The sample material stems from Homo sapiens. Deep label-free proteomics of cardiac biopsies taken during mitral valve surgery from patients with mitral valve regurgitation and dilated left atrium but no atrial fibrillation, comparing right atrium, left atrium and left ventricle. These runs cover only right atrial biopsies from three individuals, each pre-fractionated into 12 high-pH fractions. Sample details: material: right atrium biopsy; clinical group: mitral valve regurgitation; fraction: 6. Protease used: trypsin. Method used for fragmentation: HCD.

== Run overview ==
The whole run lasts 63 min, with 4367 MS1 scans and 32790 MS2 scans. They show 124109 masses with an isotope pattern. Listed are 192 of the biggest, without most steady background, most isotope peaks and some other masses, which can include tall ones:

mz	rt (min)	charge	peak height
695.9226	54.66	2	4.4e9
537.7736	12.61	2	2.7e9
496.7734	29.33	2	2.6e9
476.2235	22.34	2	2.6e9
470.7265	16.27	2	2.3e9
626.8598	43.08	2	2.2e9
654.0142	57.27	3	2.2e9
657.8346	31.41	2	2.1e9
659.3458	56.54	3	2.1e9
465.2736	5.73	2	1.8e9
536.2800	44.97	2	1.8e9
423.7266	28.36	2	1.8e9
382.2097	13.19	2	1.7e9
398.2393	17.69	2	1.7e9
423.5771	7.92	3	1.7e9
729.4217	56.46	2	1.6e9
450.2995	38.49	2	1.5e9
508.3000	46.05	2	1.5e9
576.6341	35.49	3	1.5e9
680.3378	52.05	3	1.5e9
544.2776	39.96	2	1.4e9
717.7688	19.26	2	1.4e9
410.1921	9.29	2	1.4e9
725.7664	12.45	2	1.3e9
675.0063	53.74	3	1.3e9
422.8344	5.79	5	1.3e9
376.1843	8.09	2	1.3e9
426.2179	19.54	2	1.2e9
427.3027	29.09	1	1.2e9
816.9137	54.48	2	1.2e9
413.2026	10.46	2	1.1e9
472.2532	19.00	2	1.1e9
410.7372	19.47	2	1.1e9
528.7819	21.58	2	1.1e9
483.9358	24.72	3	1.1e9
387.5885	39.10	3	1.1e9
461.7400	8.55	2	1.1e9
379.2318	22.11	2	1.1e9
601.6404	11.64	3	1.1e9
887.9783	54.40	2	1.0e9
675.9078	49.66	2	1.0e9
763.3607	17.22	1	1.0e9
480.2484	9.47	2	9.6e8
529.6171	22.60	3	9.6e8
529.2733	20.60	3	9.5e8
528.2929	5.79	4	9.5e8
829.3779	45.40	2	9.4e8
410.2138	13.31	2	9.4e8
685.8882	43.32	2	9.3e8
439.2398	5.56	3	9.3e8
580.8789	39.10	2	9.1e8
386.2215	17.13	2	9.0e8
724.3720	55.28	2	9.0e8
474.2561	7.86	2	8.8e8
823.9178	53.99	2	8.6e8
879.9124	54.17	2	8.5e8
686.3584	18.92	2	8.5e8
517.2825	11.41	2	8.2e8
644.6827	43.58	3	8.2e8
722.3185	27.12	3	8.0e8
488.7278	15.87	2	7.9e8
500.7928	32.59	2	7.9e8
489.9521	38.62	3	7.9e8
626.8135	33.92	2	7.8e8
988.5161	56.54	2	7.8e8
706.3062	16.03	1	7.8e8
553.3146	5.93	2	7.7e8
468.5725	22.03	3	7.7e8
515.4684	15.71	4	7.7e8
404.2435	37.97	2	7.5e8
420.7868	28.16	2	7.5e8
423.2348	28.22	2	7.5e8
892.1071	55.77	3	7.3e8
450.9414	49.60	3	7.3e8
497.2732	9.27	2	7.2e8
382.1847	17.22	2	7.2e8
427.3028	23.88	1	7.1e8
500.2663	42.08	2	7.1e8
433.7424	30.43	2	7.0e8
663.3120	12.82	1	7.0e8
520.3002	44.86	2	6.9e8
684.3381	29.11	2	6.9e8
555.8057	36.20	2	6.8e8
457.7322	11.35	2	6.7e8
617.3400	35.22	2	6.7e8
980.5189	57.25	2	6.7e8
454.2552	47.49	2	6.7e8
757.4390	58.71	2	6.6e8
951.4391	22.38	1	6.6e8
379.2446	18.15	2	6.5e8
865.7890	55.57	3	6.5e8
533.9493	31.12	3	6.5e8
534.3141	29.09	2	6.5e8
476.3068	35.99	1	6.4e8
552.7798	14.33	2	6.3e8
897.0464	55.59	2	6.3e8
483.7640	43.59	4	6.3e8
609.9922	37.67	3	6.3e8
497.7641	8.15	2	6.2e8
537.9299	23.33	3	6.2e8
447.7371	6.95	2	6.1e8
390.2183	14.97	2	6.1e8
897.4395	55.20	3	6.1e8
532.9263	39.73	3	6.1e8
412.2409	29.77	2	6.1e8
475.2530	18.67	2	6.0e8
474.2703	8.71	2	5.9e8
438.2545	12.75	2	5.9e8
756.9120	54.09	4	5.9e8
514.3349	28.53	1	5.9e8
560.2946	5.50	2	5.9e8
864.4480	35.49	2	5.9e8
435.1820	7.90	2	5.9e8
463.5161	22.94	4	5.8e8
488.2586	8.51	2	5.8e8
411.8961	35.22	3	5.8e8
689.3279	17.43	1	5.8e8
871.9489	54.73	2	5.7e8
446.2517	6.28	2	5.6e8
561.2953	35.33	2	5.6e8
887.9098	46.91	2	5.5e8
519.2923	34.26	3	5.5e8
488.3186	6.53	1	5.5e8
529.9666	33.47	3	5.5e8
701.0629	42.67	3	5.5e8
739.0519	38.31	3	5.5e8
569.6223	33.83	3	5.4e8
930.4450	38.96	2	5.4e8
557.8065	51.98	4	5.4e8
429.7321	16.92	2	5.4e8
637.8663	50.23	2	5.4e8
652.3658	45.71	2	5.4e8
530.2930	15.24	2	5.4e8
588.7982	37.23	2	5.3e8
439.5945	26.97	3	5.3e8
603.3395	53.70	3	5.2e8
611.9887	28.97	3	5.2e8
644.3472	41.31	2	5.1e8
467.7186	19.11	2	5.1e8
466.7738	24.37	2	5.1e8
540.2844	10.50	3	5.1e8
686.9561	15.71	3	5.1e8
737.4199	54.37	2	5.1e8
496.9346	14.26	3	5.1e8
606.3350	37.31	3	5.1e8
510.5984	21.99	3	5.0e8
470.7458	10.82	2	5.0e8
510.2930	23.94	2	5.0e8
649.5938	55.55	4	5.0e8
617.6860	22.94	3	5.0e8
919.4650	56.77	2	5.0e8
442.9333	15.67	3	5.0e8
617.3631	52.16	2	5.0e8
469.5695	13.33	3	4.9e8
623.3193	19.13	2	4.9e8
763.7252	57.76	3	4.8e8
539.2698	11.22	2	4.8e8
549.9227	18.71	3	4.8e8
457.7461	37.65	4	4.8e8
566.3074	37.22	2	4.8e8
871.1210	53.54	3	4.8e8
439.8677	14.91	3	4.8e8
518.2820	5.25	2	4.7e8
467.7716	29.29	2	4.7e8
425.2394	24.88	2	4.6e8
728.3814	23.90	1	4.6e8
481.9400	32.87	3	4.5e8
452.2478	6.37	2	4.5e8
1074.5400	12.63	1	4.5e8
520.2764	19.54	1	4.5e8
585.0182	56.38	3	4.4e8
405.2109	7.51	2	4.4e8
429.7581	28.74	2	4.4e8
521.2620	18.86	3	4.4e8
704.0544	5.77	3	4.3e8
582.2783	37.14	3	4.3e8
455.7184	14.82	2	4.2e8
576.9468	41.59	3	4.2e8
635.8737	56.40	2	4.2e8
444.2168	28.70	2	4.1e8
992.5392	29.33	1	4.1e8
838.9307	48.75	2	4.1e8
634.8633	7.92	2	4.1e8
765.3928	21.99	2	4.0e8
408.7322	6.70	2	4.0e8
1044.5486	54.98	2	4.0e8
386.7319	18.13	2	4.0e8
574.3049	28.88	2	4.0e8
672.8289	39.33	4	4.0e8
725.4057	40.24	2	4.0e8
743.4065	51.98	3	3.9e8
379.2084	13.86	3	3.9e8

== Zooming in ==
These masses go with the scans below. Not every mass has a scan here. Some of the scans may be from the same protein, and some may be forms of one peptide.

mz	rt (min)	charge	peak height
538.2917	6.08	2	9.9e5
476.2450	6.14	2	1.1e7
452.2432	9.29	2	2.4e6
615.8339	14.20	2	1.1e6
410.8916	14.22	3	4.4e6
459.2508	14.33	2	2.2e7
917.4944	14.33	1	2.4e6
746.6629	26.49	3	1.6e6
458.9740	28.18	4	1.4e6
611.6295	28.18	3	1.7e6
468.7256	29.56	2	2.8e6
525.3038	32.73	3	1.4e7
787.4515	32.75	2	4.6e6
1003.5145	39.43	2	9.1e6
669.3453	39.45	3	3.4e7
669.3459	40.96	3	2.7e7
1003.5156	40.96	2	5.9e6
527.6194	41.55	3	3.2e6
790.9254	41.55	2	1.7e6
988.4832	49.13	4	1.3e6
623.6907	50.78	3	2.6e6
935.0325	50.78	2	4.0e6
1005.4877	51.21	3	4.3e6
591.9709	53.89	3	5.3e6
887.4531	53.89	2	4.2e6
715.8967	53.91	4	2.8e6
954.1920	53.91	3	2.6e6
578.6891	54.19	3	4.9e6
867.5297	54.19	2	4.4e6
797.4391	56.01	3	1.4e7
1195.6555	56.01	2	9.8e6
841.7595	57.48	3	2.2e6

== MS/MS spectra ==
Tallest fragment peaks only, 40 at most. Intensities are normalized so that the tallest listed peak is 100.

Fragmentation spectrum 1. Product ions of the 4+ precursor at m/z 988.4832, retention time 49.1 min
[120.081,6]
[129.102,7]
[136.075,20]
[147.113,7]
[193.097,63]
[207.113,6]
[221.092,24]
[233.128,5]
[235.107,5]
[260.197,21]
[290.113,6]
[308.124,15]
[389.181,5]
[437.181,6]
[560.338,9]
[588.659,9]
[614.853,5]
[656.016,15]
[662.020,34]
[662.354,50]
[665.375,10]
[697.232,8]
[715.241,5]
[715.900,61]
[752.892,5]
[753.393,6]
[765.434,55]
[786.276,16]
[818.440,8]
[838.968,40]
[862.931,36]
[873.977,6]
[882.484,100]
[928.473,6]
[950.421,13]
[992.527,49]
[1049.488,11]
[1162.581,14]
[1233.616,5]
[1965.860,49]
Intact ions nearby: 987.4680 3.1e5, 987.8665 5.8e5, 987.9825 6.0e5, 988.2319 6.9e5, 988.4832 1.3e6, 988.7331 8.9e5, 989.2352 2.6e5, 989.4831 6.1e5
Matched peaks: no assignments
Peptide call: unidentified

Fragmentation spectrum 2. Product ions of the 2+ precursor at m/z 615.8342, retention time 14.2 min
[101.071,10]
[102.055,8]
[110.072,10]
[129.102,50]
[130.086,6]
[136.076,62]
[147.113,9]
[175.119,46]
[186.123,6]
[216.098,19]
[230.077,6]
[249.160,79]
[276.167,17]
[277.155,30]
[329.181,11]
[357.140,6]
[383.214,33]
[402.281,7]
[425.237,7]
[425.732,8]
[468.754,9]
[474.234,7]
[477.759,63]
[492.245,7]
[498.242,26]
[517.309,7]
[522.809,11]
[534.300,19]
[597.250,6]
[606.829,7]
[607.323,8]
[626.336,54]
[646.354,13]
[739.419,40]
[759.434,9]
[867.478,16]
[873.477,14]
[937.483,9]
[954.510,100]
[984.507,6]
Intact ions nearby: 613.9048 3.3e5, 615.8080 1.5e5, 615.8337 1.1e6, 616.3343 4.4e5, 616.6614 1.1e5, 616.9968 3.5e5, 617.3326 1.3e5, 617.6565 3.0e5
Matched peaks: 101.071 = immonium Q, 110.072 = immonium H, 136.076 = immonium Y, 175.119 = y(1), 216.098 = internal SQ, 249.160 = a(2), 277.155 = b(2), 329.181 = internal LSQ, 383.214 = y(3), 425.237 = y(7)-H2O 2+, 425.732 = y(7)-NH3 2+, 468.754 = y(8)-H2O 2+, 474.234 = b(4)-H2O, 477.759 = y(8) 2+, 492.245 = b(4), 498.242 = y(4), 534.300 = y(9) 2+, 606.829 = p-H2O 2+, 607.323 = p-NH3 2+, 626.336 = y(5), 739.419 = y(6), 867.478 = y(7), 937.483 = y(8)-NH3, 954.510 = y(8)
Peptide call: YLSQLKDAHR (confidence 0.99)

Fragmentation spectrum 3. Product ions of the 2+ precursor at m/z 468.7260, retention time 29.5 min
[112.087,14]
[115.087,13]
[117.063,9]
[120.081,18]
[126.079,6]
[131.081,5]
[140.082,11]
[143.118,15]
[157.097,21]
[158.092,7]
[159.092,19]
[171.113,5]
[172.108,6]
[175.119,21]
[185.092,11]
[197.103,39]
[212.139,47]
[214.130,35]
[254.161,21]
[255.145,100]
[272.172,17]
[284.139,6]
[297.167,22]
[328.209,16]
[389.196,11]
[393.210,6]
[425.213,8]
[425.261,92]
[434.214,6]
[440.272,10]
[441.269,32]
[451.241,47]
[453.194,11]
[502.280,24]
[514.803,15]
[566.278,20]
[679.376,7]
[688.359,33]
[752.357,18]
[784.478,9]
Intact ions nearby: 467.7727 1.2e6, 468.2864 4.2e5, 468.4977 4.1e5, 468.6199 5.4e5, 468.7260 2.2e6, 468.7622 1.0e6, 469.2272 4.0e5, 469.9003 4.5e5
Matched peaks: 112.087 = immonium R-NH3, 157.097 = a(2), 158.092 = y(1)-NH3, 159.092 = immonium W, 175.119 = y(1), 185.092 = b(2), 389.196 = y(3)-CH4SO, 393.210 = y(6)-CH4SO 2+, 425.213 = y(6) 2+, 453.194 = y(3), 502.280 = y(4)-CH4SO, 566.278 = y(4), 688.359 = y(5)-CH4SO, 752.357 = y(5)
Peptide call: SPWLM(+15.99)MR (confidence 0.50); SPWLMM(+15.99)R (confidence 0.45)

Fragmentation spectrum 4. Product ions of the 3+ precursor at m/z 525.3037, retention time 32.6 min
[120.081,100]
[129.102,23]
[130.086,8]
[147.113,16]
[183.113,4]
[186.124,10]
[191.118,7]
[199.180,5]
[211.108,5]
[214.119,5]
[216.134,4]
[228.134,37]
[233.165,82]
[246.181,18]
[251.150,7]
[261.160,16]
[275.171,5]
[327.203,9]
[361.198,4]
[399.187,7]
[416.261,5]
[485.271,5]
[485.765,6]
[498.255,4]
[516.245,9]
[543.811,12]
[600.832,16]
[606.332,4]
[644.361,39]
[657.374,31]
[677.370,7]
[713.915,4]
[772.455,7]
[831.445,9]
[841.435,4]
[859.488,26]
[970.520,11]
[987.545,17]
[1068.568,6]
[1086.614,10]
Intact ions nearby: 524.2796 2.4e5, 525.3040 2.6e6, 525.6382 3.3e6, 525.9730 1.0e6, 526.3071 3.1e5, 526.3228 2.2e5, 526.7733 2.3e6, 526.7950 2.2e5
Matched peaks: 120.081 = immonium F, 129.102 = y(1)-H2O, 130.086 = y(1)-NH3, 147.113 = y(1), 186.124 = internal NV-CO, 214.119 = internal NV, 216.134 = internal SK, 228.134 = internal LN, 233.165 = a(2), 246.181 = y(2), 261.160 = b(2), 327.203 = internal LNV, 399.187 = internal PTAE, 485.271 = y(9)-H2O 2+, 485.765 = y(9)-NH3 2+, 498.255 = internal PTAEV, 543.811 = y(10) 2+, 600.832 = y(11) 2+, 644.361 = y(6), 657.374 = y(12) 2+, 713.915 = y(13) 2+, 772.455 = y(7), 859.488 = y(8), 970.520 = y(9)-NH3, 987.545 = y(9), 1086.614 = y(10)
Peptide call: FILNVQSKPTAEVK (confidence 0.99)

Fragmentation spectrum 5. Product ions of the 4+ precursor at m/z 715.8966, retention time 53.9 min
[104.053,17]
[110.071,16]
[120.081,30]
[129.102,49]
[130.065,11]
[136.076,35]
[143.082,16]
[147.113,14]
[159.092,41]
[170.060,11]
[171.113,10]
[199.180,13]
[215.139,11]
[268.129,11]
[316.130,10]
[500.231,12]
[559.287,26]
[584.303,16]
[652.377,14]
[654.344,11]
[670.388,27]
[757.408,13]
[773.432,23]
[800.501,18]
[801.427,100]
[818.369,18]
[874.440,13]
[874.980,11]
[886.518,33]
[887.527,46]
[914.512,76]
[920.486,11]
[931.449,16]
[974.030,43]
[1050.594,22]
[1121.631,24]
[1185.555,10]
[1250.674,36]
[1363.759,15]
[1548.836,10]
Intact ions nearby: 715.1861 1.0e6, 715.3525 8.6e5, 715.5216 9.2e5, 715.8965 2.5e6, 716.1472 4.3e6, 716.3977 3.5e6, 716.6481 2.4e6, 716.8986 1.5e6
Matched peaks: 104.053 = immonium M, 129.102 = y(1)-H2O, 136.076 = immonium Y, 147.113 = y(1), 171.113 = internal GI, 215.139 = internal IT, 584.303 = internal PTSINA, 652.377 = b(6)-H2O, 670.388 = b(6), 773.432 = a(7), 800.501 = y(8), 801.427 = b(7), 874.980 = y(17) 2+, 886.518 = a(8), 887.527 = y(9), 914.512 = b(8), 974.030 = y(19) 2+, 1050.594 = y(10), 1121.631 = y(11), 1250.674 = y(12), 1363.759 = y(13), 1548.836 = y(15)
Peptide call: ADRIITMLPTSINAIEAYSGANGILKK (confidence 0.90)

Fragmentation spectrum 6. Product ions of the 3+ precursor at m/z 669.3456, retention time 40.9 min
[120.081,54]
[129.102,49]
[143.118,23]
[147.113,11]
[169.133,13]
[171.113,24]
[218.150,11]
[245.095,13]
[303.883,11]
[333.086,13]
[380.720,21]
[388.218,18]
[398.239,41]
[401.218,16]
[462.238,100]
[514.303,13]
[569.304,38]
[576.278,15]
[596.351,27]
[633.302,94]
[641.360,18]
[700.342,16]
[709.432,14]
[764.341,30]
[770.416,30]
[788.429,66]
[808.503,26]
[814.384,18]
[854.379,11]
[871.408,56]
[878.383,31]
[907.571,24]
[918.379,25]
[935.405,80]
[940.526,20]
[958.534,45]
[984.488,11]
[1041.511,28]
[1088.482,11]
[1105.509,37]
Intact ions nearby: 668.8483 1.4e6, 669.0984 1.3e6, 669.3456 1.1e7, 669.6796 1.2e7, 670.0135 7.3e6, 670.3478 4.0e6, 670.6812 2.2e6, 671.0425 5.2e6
Matched peaks: 120.081 = immonium F, 129.102 = y(1)-H2O, 143.118 = internal IG-CO, 147.113 = y(1), 171.113 = internal IG, 218.150 = y(2), 245.095 = internal PM(+15.99), 388.218 = b(4), 398.239 = y(4)-CH4SO, 401.218 = internal PVGF, 462.238 = y(4), 514.303 = internal PVGFI, 569.304 = y(6)-CH4SO, 576.278 = y(5), 633.302 = y(6), 641.360 = b(7), 700.342 = y(7)-CH4SO, 764.341 = y(7), 770.416 = b(8)-H2O, 788.429 = b(8), 814.384 = y(8)-CH4SO, 871.408 = y(9)-CH4SO, 878.383 = y(8), 918.379 = y(9)-NH3, 935.405 = y(9), 940.526 = b(10)-H2O, 958.534 = b(10), 984.488 = y(10)-CH4SO, 1041.511 = y(11)-CH4SO, 1088.482 = y(11)-NH3, 1105.509 = y(11)
Peptide call: ASKTPVGFIGLGNMGNPM(+15.99)AK (confidence 0.95)

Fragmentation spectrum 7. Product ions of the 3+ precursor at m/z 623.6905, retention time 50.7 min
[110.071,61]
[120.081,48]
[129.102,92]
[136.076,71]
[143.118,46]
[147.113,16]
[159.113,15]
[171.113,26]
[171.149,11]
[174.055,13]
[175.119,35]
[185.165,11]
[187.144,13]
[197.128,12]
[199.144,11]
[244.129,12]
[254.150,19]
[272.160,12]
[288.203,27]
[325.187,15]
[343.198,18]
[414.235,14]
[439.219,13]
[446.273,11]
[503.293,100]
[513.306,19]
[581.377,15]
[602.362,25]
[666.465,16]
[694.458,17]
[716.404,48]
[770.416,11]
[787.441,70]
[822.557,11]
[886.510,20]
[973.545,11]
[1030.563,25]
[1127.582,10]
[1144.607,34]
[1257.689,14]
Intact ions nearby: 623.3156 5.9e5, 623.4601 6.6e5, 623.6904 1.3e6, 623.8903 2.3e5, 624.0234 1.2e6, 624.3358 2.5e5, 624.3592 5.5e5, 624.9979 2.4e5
Matched peaks: 143.118 = a(2), 171.113 = b(2), 171.149 = internal VV-CO, 175.119 = y(1), 199.144 = internal VV, 244.129 = internal TAA, 254.150 = b(3)-H2O, 272.160 = b(3), 288.203 = y(2), 325.187 = b(4)-H2O, 343.198 = b(4), 414.235 = b(5), 446.273 = y(4), 503.293 = y(5), 513.306 = b(6), 602.362 = y(6), 716.404 = y(7), 770.416 = y(8)-NH3, 787.441 = y(8), 886.510 = y(9), 973.545 = y(10), 1030.563 = y(11), 1127.582 = y(12)-NH3, 1144.607 = y(12), 1257.689 = y(13)
Peptide call: GITAAVVINGSVANVGGTLR (confidence 0.99)

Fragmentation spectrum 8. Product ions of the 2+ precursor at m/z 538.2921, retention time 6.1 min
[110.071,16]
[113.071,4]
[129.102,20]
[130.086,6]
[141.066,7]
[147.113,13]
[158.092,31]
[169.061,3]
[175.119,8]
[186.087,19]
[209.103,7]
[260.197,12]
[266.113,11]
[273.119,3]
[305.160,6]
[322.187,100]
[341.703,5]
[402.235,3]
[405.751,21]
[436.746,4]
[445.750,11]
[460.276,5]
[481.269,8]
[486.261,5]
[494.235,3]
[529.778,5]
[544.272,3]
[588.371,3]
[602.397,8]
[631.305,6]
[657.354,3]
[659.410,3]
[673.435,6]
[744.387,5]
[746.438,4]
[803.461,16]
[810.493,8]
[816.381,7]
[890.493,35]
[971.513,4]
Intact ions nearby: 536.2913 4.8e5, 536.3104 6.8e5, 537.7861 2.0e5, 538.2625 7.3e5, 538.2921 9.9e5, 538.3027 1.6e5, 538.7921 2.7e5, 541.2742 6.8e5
Matched peaks: 129.102 = y(1)-H2O, 130.086 = y(1)-NH3, 147.113 = y(1), 158.092 = a(2), 169.061 = b(2)-NH3, 186.087 = b(2), 260.197 = y(2), 273.119 = b(3), 402.235 = y(8) 2+, 436.746 = y(9)-H2O 2+, 445.750 = y(9) 2+, 460.276 = y(4), 481.269 = y(10) 2+, 529.778 = p-NH3 2+, 588.371 = y(5), 659.410 = y(6), 746.438 = y(7), 803.461 = y(8), 816.381 = b(9), 890.493 = y(9)
Peptide call: NASGSAKAEIK (confidence 0.99)

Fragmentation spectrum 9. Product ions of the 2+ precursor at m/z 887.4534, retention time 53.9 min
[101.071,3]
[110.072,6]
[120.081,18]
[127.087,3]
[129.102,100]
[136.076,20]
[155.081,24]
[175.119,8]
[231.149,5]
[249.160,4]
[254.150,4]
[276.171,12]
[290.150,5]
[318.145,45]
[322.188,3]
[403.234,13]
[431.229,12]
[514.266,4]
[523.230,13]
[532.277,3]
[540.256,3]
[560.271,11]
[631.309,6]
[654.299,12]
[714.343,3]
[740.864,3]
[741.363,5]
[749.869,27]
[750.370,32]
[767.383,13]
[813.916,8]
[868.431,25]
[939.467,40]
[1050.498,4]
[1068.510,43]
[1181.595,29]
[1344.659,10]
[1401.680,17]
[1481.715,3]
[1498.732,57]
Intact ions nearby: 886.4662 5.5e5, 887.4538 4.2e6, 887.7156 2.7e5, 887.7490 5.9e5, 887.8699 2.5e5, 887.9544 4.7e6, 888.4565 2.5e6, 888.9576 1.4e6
Matched peaks: 120.081 = immonium F, 127.087 = internal PG-CO, 136.076 = immonium Y, 155.081 = internal PG, 175.119 = y(1), 276.171 = b(2), 318.145 = internal PGY, 322.188 = y(2), 431.229 = internal PGYL, 523.230 = y(3)-NH3, 540.256 = y(3), 560.271 = internal PGYLE, 631.309 = internal PGYLEA, 654.299 = y(4), 740.864 = y(12)-H2O 2+, 741.363 = y(12)-NH3 2+, 749.869 = y(12) 2+, 750.370 = y(12) 2+ isotope, 767.383 = y(5), 813.916 = y(13) 2+, 868.431 = y(6), 939.467 = y(7), 1050.498 = y(8)-H2O, 1068.510 = y(8), 1181.595 = y(9), 1344.659 = y(10), 1401.680 = y(11), 1481.715 = y(12)-NH3, 1498.732 = y(12)
Peptide call: FKPGYLEATLNW(+31.99)FR (confidence 0.90)

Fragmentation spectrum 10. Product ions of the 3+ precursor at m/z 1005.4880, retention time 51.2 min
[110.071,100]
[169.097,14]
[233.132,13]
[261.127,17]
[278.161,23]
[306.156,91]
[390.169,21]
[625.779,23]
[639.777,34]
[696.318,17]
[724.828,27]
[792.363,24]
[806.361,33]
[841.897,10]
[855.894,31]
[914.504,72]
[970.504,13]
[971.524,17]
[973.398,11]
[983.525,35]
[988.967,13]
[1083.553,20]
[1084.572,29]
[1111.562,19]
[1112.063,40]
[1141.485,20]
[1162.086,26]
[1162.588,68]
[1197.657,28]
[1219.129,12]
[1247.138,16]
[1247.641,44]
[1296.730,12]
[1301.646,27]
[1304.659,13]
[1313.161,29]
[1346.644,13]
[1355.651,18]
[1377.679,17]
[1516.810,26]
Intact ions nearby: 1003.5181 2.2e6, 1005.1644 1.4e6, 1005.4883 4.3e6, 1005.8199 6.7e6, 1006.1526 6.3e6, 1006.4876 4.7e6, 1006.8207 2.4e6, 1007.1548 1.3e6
Matched peaks: no assignments
Peptide call: none found

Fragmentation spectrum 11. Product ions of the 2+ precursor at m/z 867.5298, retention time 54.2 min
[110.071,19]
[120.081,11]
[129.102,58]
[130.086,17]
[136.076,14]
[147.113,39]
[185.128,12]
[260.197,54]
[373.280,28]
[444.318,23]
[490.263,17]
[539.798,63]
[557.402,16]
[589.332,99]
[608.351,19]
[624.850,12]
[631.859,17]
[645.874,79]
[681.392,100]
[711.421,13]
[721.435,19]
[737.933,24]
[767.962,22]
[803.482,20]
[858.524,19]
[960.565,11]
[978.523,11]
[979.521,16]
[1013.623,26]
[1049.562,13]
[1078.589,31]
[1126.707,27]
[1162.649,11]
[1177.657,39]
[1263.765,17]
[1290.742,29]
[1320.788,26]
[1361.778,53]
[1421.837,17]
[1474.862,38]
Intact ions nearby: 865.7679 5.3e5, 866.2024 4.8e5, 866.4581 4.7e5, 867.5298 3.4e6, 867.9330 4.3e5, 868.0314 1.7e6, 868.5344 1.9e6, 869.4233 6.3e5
Matched peaks: 110.071 = immonium H, 129.102 = y(1)-H2O, 130.086 = y(1)-NH3, 147.113 = y(1), 185.128 = internal AL, 260.197 = y(2), 373.280 = y(3), 444.318 = y(4), 490.263 = b(9) 2+, 539.798 = b(10) 2+, 557.402 = y(5), 589.332 = b(11) 2+, 608.351 = b(6), 645.874 = b(12) 2+, 681.392 = b(13) 2+, 711.421 = y(13) 2+, 721.435 = b(7), 737.933 = b(14) 2+, 767.962 = y(14) 2+, 803.482 = y(15) 2+, 858.524 = p-H2O 2+, 979.521 = b(9), 1013.623 = y(9), 1078.589 = b(10), 1126.707 = y(10), 1177.657 = b(11), 1263.765 = y(11), 1290.742 = b(12), 1320.788 = y(12), 1361.778 = b(13), 1421.837 = y(13), 1474.862 = b(14)
Peptide call: KALTGHLEEVVLALLK (confidence 0.99)

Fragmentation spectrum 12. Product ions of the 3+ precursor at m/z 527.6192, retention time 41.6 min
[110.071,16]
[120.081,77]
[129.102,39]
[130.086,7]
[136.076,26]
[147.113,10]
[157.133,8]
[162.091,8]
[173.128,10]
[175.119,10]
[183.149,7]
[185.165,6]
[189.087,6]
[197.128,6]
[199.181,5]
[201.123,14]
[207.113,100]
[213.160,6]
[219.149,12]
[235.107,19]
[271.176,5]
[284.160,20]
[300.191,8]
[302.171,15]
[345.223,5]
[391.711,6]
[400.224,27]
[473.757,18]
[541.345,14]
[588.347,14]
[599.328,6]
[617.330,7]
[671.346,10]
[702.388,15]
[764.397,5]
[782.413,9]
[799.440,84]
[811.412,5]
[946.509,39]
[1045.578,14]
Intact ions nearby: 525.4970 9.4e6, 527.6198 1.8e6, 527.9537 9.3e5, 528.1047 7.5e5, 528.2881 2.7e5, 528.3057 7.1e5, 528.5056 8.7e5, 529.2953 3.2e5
Matched peaks: 120.081 = immonium F, 129.102 = y(1)-H2O, 130.086 = y(1)-NH3, 147.113 = y(1), 173.128 = internal SL-CO, 185.165 = internal LV-CO, 189.087 = internal TS, 201.123 = internal SL, 207.113 = a(2), 213.160 = internal LV, 235.107 = b(2), 284.160 = internal TSL-H2O, 300.191 = internal SLV, 302.171 = internal TSL, 391.711 = y(7)-NH3 2+, 400.224 = y(7) 2+, 473.757 = y(8) 2+, 588.347 = y(5), 617.330 = b(6)-H2O, 702.388 = y(6), 764.397 = b(7)-H2O, 782.413 = b(7), 799.440 = y(7), 946.509 = y(8), 1045.578 = y(9)
Peptide call: SFTSLVFPNGVERK (confidence 0.99)

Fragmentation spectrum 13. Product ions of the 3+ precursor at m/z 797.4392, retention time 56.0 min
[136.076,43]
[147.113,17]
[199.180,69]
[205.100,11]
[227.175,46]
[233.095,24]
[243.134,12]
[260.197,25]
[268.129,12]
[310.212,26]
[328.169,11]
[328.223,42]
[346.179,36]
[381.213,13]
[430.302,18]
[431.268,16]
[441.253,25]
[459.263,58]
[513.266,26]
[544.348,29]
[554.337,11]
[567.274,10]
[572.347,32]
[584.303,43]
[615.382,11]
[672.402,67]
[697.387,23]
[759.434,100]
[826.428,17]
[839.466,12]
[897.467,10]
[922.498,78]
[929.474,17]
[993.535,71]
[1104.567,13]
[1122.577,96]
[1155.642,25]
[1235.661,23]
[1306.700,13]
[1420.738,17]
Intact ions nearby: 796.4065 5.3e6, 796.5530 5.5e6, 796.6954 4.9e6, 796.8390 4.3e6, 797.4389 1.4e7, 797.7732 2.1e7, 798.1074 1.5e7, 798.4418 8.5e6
Matched peaks: 136.076 = immonium Y, 147.113 = y(1), 199.180 = a(2), 205.100 = internal TM-CO, 227.175 = b(2), 233.095 = internal TM, 243.134 = internal IE, 260.197 = y(2), 310.212 = b(3)-H2O, 328.169 = internal ITM-H2O, 328.223 = b(3), 346.179 = internal ITM, 430.302 = y(4), 431.268 = a(4), 441.253 = b(4)-H2O, 459.263 = b(4), 513.266 = internal PTSIN, 544.348 = y(5), 554.337 = b(5)-H2O, 572.347 = b(5), 584.303 = internal PTSINA, 615.382 = y(6), 672.402 = y(7), 759.434 = y(8), 839.466 = b(8)-H2O, 922.498 = y(9), 993.535 = y(10), 1104.567 = y(11)-H2O, 1122.577 = y(11), 1155.642 = b(11), 1235.661 = y(12), 1306.700 = y(13), 1420.738 = y(14)
Peptide call: IITMLPTSINAIEAYSGANGILK (confidence 0.99)

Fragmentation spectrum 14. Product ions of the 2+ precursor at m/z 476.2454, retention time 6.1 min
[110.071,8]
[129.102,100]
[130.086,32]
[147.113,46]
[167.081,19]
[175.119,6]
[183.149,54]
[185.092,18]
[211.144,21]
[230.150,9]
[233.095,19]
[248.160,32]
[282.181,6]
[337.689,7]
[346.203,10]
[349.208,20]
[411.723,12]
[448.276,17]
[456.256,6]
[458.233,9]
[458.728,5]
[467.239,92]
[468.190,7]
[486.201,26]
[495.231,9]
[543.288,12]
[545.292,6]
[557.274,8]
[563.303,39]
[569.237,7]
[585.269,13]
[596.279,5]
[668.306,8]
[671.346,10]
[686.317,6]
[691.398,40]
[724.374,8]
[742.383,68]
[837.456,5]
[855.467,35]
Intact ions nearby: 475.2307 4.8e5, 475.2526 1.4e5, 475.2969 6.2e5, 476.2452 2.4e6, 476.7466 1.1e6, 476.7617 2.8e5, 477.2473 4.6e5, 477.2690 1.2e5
Matched peaks: 129.102 = y(1)-H2O, 130.086 = y(1)-NH3, 147.113 = y(1), 230.150 = y(2)-H2O, 233.095 = a(2), 248.160 = y(2), 337.689 = y(6)-NH3 2+, 346.203 = y(6) 2+, 349.208 = y(3), 411.723 = y(7) 2+, 448.276 = y(4), 467.239 = p-H2O 2+, 486.201 = b(4)-H2O, 545.292 = y(5)-H2O, 563.303 = y(5), 585.269 = b(5)-H2O, 686.317 = b(6)-H2O, 691.398 = y(6)
Peptide call: EMKDVTTK (confidence 0.99)

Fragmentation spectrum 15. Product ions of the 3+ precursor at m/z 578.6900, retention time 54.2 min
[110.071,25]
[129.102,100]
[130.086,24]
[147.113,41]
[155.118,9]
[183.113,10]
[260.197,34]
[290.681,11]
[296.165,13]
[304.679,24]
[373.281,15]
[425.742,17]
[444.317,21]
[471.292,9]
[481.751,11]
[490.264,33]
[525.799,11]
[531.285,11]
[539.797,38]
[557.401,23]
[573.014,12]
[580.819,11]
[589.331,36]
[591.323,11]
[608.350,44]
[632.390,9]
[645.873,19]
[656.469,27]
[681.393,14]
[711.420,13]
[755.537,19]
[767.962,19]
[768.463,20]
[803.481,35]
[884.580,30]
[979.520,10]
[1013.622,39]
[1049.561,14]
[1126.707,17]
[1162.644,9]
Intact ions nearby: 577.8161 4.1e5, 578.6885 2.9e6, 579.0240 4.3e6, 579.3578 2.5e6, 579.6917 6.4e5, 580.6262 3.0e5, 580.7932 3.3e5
Same neutral mass as scan 11, at another charge and at about the same time. Recurring here: scan 11's y(3), y(4), y(5), y(9), y(10), y(13) 2+, y(14) 2+ and y(15) 2+.
Matched peaks: 110.071 = immonium H, 129.102 = y(1)-H2O, 130.086 = y(1)-NH3, 147.113 = y(1), 183.113 = b(2)-NH3, 260.197 = y(2), 296.165 = b(6)-NH3 2+, 304.679 = b(6) 2+, 373.281 = y(3), 425.742 = b(8) 2+, 444.317 = y(4), 471.292 = b(5), 481.751 = b(9)-NH3 2+, 490.264 = b(9) 2+, 531.285 = b(10)-NH3 2+, 539.797 = b(10) 2+, 557.401 = y(5), 573.014 = p-NH3 3+, 580.819 = b(11)-NH3 2+, 589.331 = b(11) 2+, 591.323 = b(6)-NH3, 608.350 = b(6), 632.390 = y(11) 2+, 645.873 = b(12) 2+, 656.469 = y(6), 681.393 = b(13) 2+, 711.420 = y(13) 2+, 755.537 = y(7), 767.962 = y(14) 2+, 768.463 = y(14) 2+ isotope, 803.481 = y(15) 2+, 884.580 = y(8), 979.520 = b(9), 1013.622 = y(9), 1126.707 = y(10)
Peptide call: KALTGHLEEVVLALLK (confidence 0.99)

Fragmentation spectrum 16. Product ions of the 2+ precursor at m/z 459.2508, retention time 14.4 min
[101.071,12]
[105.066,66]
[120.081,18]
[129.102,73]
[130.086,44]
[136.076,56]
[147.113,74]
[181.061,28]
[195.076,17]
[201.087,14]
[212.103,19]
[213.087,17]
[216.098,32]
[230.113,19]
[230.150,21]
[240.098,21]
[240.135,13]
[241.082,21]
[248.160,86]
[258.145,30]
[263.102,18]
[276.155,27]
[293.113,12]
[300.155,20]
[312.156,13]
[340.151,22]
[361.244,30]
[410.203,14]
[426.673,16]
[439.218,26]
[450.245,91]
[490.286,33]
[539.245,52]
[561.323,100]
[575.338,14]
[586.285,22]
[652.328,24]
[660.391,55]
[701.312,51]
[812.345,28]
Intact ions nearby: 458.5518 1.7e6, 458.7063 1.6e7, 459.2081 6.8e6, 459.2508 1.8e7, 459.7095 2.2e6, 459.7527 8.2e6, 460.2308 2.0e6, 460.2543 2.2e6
Matched peaks: 101.071 = a(1), 129.102 = y(1)-H2O, 130.086 = y(1)-NH3, 147.113 = y(1), 201.087 = internal AE, 230.113 = a(2), 230.150 = y(2)-H2O, 240.098 = b(2)-H2O, 241.082 = b(2)-NH3, 248.160 = y(2), 300.155 = internal EVA, 340.151 = b(3)-NH3, 361.244 = y(3), 410.203 = b(4)-H2O, 450.245 = p-H2O 2+, 490.286 = y(4), 539.245 = b(5)-H2O, 561.323 = y(5), 652.328 = b(6)-H2O, 660.391 = y(6)
Peptide call: QEVAEITK (confidence 0.99)

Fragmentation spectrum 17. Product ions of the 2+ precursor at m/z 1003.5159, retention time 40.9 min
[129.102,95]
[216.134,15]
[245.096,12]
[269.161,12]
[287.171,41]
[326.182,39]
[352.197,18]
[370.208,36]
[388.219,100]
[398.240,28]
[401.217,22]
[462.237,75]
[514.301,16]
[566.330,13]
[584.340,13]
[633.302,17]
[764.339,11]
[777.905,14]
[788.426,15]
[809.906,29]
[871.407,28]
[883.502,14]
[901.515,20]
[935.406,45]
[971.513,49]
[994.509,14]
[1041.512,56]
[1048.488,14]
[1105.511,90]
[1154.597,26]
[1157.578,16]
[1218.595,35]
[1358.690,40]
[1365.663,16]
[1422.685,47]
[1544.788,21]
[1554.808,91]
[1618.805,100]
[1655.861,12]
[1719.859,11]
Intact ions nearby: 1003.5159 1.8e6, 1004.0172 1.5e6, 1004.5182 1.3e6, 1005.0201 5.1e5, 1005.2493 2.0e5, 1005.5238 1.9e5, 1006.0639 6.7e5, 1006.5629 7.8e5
Same neutral mass as scan 6, in a different charge state and at about the same time. The peaks in common include scan 6's b(4), b(8), y(4), y(6), y(7), y(9) and y(11).
Matched peaks: 129.102 = y(1)-H2O, 216.134 = internal SK, 245.096 = internal PM(+15.99), 269.161 = b(3)-H2O, 287.171 = b(3), 370.208 = b(4)-H2O, 388.219 = b(4), 398.240 = y(4)-CH4SO, 401.217 = internal PVGF, 462.237 = y(4), 514.301 = internal PVGFI, 566.330 = b(6)-H2O, 584.340 = b(6), 633.302 = y(6), 764.339 = y(7), 777.905 = y(16)-CH4SO 2+, 788.426 = b(8), 809.906 = y(16) 2+, 871.407 = y(9)-CH4SO, 883.502 = b(9)-H2O, 901.515 = b(9), 935.406 = y(9), 971.513 = p-CH4SO 2+, 994.509 = p-H2O 2+, 1041.512 = y(11)-CH4SO, 1048.488 = y(10), 1105.511 = y(11), 1154.597 = y(12)-CH4SO, 1218.595 = y(12), 1358.690 = y(14)-CH4SO, 1365.663 = y(13), 1422.685 = y(14), 1544.788 = b(16), 1554.808 = y(16)-CH4SO, 1618.805 = y(16), 1655.861 = y(17)-CH4SO, 1719.859 = y(17)
Peptide call: ASKTPVGFIGLGNMGNPM(+15.99)AK (confidence 0.95)

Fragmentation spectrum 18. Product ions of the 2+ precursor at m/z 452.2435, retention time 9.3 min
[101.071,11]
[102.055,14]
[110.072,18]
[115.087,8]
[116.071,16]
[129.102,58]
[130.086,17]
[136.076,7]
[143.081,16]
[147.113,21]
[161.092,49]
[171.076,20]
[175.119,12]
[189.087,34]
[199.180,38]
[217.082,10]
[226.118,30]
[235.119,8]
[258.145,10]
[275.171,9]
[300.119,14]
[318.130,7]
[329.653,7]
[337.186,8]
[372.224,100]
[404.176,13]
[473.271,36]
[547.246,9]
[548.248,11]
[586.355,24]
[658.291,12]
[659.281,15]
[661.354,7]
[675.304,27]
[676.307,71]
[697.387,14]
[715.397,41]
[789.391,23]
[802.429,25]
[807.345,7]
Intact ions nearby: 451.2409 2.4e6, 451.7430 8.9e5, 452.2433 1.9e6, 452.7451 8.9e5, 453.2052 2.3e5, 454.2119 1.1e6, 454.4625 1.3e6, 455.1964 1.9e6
Matched peaks: 101.071 = immonium Q, 102.055 = immonium E, 129.102 = y(1)-H2O, 130.086 = y(1)-NH3, 147.113 = y(1), 161.092 = a(2), 171.076 = b(2)-H2O, 189.087 = b(2), 217.082 = internal SE, 226.118 = internal PQ, 258.145 = y(2)-NH3, 275.171 = y(2), 300.119 = b(3)-H2O, 318.130 = b(3), 372.224 = y(3), 473.271 = y(4), 586.355 = y(5), 697.387 = y(6)-H2O, 715.397 = y(6), 802.429 = y(7)
Peptide call: TSEITPQK (confidence 0.99)

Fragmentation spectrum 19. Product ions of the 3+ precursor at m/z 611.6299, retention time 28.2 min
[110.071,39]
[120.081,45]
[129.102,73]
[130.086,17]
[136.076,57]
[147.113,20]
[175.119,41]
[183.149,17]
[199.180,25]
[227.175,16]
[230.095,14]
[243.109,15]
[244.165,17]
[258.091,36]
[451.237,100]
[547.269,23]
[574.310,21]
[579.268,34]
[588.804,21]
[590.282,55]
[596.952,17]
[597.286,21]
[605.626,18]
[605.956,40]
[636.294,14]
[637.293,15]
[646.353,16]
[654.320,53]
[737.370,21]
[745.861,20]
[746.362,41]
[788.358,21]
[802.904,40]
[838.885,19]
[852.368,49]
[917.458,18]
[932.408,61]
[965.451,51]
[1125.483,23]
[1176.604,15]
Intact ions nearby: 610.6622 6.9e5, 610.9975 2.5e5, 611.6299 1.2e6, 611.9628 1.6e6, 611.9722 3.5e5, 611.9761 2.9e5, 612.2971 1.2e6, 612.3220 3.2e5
Matched peaks: 120.081 = immonium F, 136.076 = immonium Y, 175.119 = y(1), 451.237 = y(6) 2+, 574.310 = y(4)-NH3, 590.282 = y(8) 2+, 605.626 = p-H2O 3+, 605.956 = p-NH3 3+, 637.293 = b(6)-NH3, 654.320 = b(6), 737.370 = y(5)-NH3, 788.358 = y(12) 2+, 838.885 = y(13) 2+, 932.408 = b(8)
Peptide call: RTPSPDYDFYYRPR (confidence 0.90)

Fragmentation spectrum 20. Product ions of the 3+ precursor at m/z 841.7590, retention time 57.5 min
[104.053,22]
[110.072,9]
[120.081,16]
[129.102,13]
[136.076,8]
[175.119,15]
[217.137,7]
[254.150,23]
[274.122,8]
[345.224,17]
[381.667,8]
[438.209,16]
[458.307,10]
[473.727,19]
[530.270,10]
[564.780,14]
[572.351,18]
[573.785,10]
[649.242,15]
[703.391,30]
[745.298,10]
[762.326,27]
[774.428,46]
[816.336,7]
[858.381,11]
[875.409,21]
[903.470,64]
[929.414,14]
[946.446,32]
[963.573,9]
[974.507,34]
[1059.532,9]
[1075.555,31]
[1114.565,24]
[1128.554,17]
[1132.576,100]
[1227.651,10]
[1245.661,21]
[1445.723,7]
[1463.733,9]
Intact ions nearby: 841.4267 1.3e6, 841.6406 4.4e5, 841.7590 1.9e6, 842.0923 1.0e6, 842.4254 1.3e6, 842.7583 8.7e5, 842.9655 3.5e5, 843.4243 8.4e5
Matched peaks: 104.053 = immonium M, 175.119 = y(1), 274.122 = b(2), 345.224 = y(3), 458.307 = y(4), 572.351 = y(5), 649.242 = b(5), 703.391 = y(6), 745.298 = b(6)-NH3, 762.326 = b(6), 774.428 = y(7), 858.381 = b(7)-NH3, 875.409 = b(7), 903.470 = y(8), 929.414 = b(8)-NH3, 946.446 = b(8), 974.507 = y(9), 1059.532 = b(9), 1075.555 = y(10), 1114.565 = y(11)-H2O, 1128.554 = b(10)-H2O, 1132.576 = y(11), 1227.651 = y(12)-H2O, 1245.661 = y(12), 1445.723 = y(14)-H2O, 1463.733 = y(14)
Peptide call: IC(+57.02)NNM(+15.99)LLAISMIGTAEAMNLGIR at M+1 (confidence 0.99)

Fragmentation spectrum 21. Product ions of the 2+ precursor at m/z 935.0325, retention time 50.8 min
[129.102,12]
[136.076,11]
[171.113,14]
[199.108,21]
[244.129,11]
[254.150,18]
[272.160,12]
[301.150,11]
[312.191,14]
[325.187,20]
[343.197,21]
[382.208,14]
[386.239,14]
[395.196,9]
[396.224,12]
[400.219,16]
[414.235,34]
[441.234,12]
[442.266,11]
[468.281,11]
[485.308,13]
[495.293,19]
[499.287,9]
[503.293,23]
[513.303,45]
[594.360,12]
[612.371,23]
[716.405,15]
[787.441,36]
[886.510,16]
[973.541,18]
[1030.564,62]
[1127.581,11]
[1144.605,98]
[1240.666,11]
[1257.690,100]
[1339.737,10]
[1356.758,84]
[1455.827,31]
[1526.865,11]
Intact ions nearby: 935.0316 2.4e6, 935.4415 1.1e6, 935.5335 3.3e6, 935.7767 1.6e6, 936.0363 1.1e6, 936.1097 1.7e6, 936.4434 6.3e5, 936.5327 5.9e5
The same neutral mass as scan 7, at another charge and at about the same time. Recurring here: that scan's y(5), y(7), y(8), y(9), y(10), y(11), y(12) and y(13).
Matched peaks: 171.113 = b(2), 244.129 = internal TAA, 254.150 = b(3)-H2O, 272.160 = b(3), 325.187 = b(4)-H2O, 343.197 = b(4), 386.239 = a(5), 396.224 = b(5)-H2O, 414.235 = b(5), 485.308 = a(6), 495.293 = b(6)-H2O, 503.293 = y(5), 513.303 = b(6), 594.360 = b(7)-H2O, 612.371 = b(7), 716.405 = y(7), 787.441 = y(8), 886.510 = y(9), 973.541 = y(10), 1030.564 = y(11), 1127.581 = y(12)-NH3, 1144.605 = y(12), 1240.666 = y(13)-NH3, 1257.690 = y(13), 1339.737 = y(14)-NH3, 1356.758 = y(14), 1455.827 = y(15), 1526.865 = y(16)
Peptide call: GITAAVVINGSVANVGGTLR (confidence 0.99)

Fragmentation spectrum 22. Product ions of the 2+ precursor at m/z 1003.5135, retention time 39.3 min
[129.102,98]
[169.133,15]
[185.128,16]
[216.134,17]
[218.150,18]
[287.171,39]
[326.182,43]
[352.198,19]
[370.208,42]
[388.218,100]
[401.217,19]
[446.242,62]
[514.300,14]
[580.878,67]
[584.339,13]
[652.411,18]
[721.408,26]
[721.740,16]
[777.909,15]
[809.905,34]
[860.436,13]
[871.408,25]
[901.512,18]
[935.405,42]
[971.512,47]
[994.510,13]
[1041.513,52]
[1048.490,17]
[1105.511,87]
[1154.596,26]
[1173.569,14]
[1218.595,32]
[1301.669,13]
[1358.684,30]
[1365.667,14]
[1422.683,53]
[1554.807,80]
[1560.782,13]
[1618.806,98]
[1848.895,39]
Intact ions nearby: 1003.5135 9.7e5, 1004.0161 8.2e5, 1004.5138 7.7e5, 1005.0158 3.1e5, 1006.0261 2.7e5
The same neutral mass as scan 6, at another charge, but 2 min earlier. A modification may sit on another residue here, which would move the fragments between the two sites. Shared peaks include that scan's b(4), y(2), y(9) and y(11).
Matched peaks: 129.102 = y(1)-H2O, 216.134 = internal SK, 218.150 = y(2), 287.171 = b(3), 370.208 = b(4)-H2O, 388.218 = b(4), 401.217 = internal PVGF, 446.242 = y(4), 514.300 = internal PVGFI, 584.339 = b(6), 777.909 = y(16)-CH4SO 2+, 809.905 = y(16) 2+, 860.436 = y(17) 2+, 871.408 = y(9)-CH4SO, 901.512 = b(9), 935.405 = y(9), 971.512 = p-CH4SO 2+, 994.510 = p-H2O 2+, 1041.513 = y(11)-CH4SO, 1048.490 = y(10), 1105.511 = y(11), 1154.596 = y(12)-CH4SO, 1218.595 = y(12), 1301.669 = y(13)-CH4SO, 1358.684 = y(14)-CH4SO, 1365.667 = y(13), 1422.683 = y(14), 1554.807 = y(16)-CH4SO, 1560.782 = b(16), 1618.806 = y(16)
Peptide call: ASKTPVGFIGLGNM(+15.99)GNPMAK (confidence 0.99)

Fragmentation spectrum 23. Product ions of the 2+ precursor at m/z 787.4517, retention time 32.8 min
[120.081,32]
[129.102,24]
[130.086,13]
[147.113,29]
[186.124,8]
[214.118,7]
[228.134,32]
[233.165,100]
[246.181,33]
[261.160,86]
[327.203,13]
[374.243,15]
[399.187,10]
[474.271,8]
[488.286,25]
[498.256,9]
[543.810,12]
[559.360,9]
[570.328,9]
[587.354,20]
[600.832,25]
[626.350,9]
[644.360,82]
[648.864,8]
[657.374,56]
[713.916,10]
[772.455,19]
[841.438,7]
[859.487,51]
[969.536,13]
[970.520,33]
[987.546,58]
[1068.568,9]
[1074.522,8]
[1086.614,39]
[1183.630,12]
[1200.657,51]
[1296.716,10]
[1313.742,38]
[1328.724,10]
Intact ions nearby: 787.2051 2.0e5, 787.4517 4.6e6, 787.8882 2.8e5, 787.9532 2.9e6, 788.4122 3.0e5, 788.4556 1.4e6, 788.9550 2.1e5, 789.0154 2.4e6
Same neutral mass as scan 4, at another charge and at about the same time. The peaks in common include scan 4's y(7), y(8), y(9), y(10), y(10) 2+, y(11) 2+, y(12) 2+ and y(13) 2+.
Matched peaks: 120.081 = immonium F, 129.102 = y(1)-H2O, 130.086 = y(1)-NH3, 147.113 = y(1), 186.124 = internal NV-CO, 214.118 = internal NV, 228.134 = internal LN, 233.165 = a(2), 246.181 = y(2), 261.160 = b(2), 327.203 = internal LNV, 374.243 = b(3), 399.187 = internal PTAE, 488.286 = b(4), 498.256 = internal PTAEV, 543.810 = y(10) 2+, 559.360 = a(5), 570.328 = b(5)-NH3, 587.354 = b(5), 600.832 = y(11) 2+, 626.350 = y(6)-H2O, 644.360 = y(6), 648.864 = y(12)-NH3 2+, 657.374 = y(12) 2+, 713.916 = y(13) 2+, 772.455 = y(7), 859.487 = y(8), 969.536 = y(9)-H2O, 970.520 = y(9)-NH3, 987.546 = y(9), 1086.614 = y(10), 1183.630 = y(11)-NH3, 1200.657 = y(11), 1296.716 = y(12)-NH3, 1313.742 = y(12), 1328.724 = b(12)
Peptide call: FILNVQSKPTAEVK (confidence 0.99)

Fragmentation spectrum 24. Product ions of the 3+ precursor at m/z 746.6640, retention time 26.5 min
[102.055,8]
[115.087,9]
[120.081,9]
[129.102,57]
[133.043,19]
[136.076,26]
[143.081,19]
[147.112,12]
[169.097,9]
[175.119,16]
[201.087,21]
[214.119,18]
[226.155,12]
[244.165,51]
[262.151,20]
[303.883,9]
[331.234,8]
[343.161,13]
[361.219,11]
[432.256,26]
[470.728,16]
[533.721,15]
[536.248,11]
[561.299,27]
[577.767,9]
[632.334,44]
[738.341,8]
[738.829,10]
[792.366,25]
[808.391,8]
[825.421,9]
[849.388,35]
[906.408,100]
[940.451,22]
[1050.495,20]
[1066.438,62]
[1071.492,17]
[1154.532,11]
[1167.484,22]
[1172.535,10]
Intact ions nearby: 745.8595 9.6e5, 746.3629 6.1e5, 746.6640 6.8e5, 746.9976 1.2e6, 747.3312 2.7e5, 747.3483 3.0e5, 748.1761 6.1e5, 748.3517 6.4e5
Matched peaks: 102.055 = immonium E, 120.081 = immonium F, 133.043 = immonium C(cam), 175.119 = y(1), 201.087 = internal AE, 226.155 = b(2), 262.151 = y(2), 361.219 = y(3), 432.256 = y(4), 470.728 = b(8) 2+, 533.721 = y(10) 2+, 536.248 = b(9) 2+, 561.299 = y(5), 577.767 = b(10)-H2O 2+, 632.334 = y(6), 792.366 = y(7), 808.391 = b(7)-NH3, 825.421 = b(7), 849.388 = y(8), 906.408 = y(9), 940.451 = b(8), 1066.438 = y(10), 1071.492 = b(9), 1154.532 = b(10)-H2O, 1167.484 = y(11), 1172.535 = b(10)
Peptide call: PKHEFSVDMTC(+57.02)GGC(+57.02)AEAVSR (confidence 0.98)

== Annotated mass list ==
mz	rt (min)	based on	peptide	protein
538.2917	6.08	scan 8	NASGSAKAEIK	TTN
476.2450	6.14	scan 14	EMKDVTTK	TTN
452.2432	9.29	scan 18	TSEITPQK	TTN
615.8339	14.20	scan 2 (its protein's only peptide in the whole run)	YLSQLKDAHR	COPE (rests on one peptide)
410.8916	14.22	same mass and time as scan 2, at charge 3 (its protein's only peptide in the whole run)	YLSQLKDAHR	COPE (rests on one peptide)
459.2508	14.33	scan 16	QEVAEITK	TCAP
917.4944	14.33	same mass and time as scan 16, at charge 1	QEVAEITK	TCAP
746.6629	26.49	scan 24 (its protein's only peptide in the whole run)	PKHEFSVDMTC(+57.02)GGC(+57.02)AEAVSR	ATOX1 (rests on one peptide)
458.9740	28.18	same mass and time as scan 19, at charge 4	RTPSPDYDFYYRPR	TTN
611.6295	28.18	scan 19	RTPSPDYDFYYRPR	TTN
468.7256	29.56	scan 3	SPWLM(+15.99)MR (site uncertain)	TCAP
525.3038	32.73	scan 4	FILNVQSKPTAEVK	TTN
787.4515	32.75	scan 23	FILNVQSKPTAEVK	TTN
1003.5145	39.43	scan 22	ASKTPVGFIGLGNM(+15.99)GNPMAK	HIBADH
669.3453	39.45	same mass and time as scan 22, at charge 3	ASKTPVGFIGLGNM(+15.99)GNPMAK	HIBADH
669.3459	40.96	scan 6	ASKTPVGFIGLGNMGNPM(+15.99)AK	HIBADH
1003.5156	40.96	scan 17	ASKTPVGFIGLGNMGNPM(+15.99)AK	HIBADH
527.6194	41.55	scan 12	SFTSLVFPNGVERK	TTN
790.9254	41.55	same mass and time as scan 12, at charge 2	SFTSLVFPNGVERK	TTN
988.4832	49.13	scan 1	unassigned	-
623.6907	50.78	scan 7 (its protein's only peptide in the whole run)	GITAAVVINGSVANVGGTLR	ACOT1 (rests on one peptide)
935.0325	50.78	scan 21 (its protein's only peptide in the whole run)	GITAAVVINGSVANVGGTLR	ACOT1 (rests on one peptide)
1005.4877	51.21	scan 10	unassigned	-
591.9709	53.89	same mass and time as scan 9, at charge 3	FKPGYLEATLNW(+31.99)FR	PPA2
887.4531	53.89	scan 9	FKPGYLEATLNW(+31.99)FR	PPA2
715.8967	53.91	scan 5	ADRIITMLPTSINAIEAYSGANGILKK	HIBADH
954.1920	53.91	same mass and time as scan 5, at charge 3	ADRIITMLPTSINAIEAYSGANGILKK	HIBADH
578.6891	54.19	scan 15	KALTGHLEEVVLALLK	ANXA1
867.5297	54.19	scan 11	KALTGHLEEVVLALLK	ANXA1
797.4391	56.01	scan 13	IITMLPTSINAIEAYSGANGILK	HIBADH
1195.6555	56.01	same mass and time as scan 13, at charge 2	IITMLPTSINAIEAYSGANGILK	HIBADH
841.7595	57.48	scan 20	IC(+57.02)NNM(+15.99)LLAISMIGTAEAMNLGIR at M+1	HIBADH

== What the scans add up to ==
- Scans 3 and 16: 2 peptides of Telethonin (TCAP, O15273). These scans cover residues 64-70 and 131-138 of its 167 residues.
- Scans 4, 8, 12, 14, 18, 19 and 23: 6 peptides of Titin (TTN, Q8WZ42). These scans cover residues 28962-28972, 31465-31472, 32008-32021, 32997-33010, 33320-33333 and 33884-33891 of its 34350 residues.
- Scans 5, 6, 13, 17, 20 and 22: 4 peptides of 3-hydroxyisobutyrate dehydrogenase, mitochondrial (HIBADH, P31937). These scans cover residues 37-56, 96-122 and 210-232 of its 336 residues.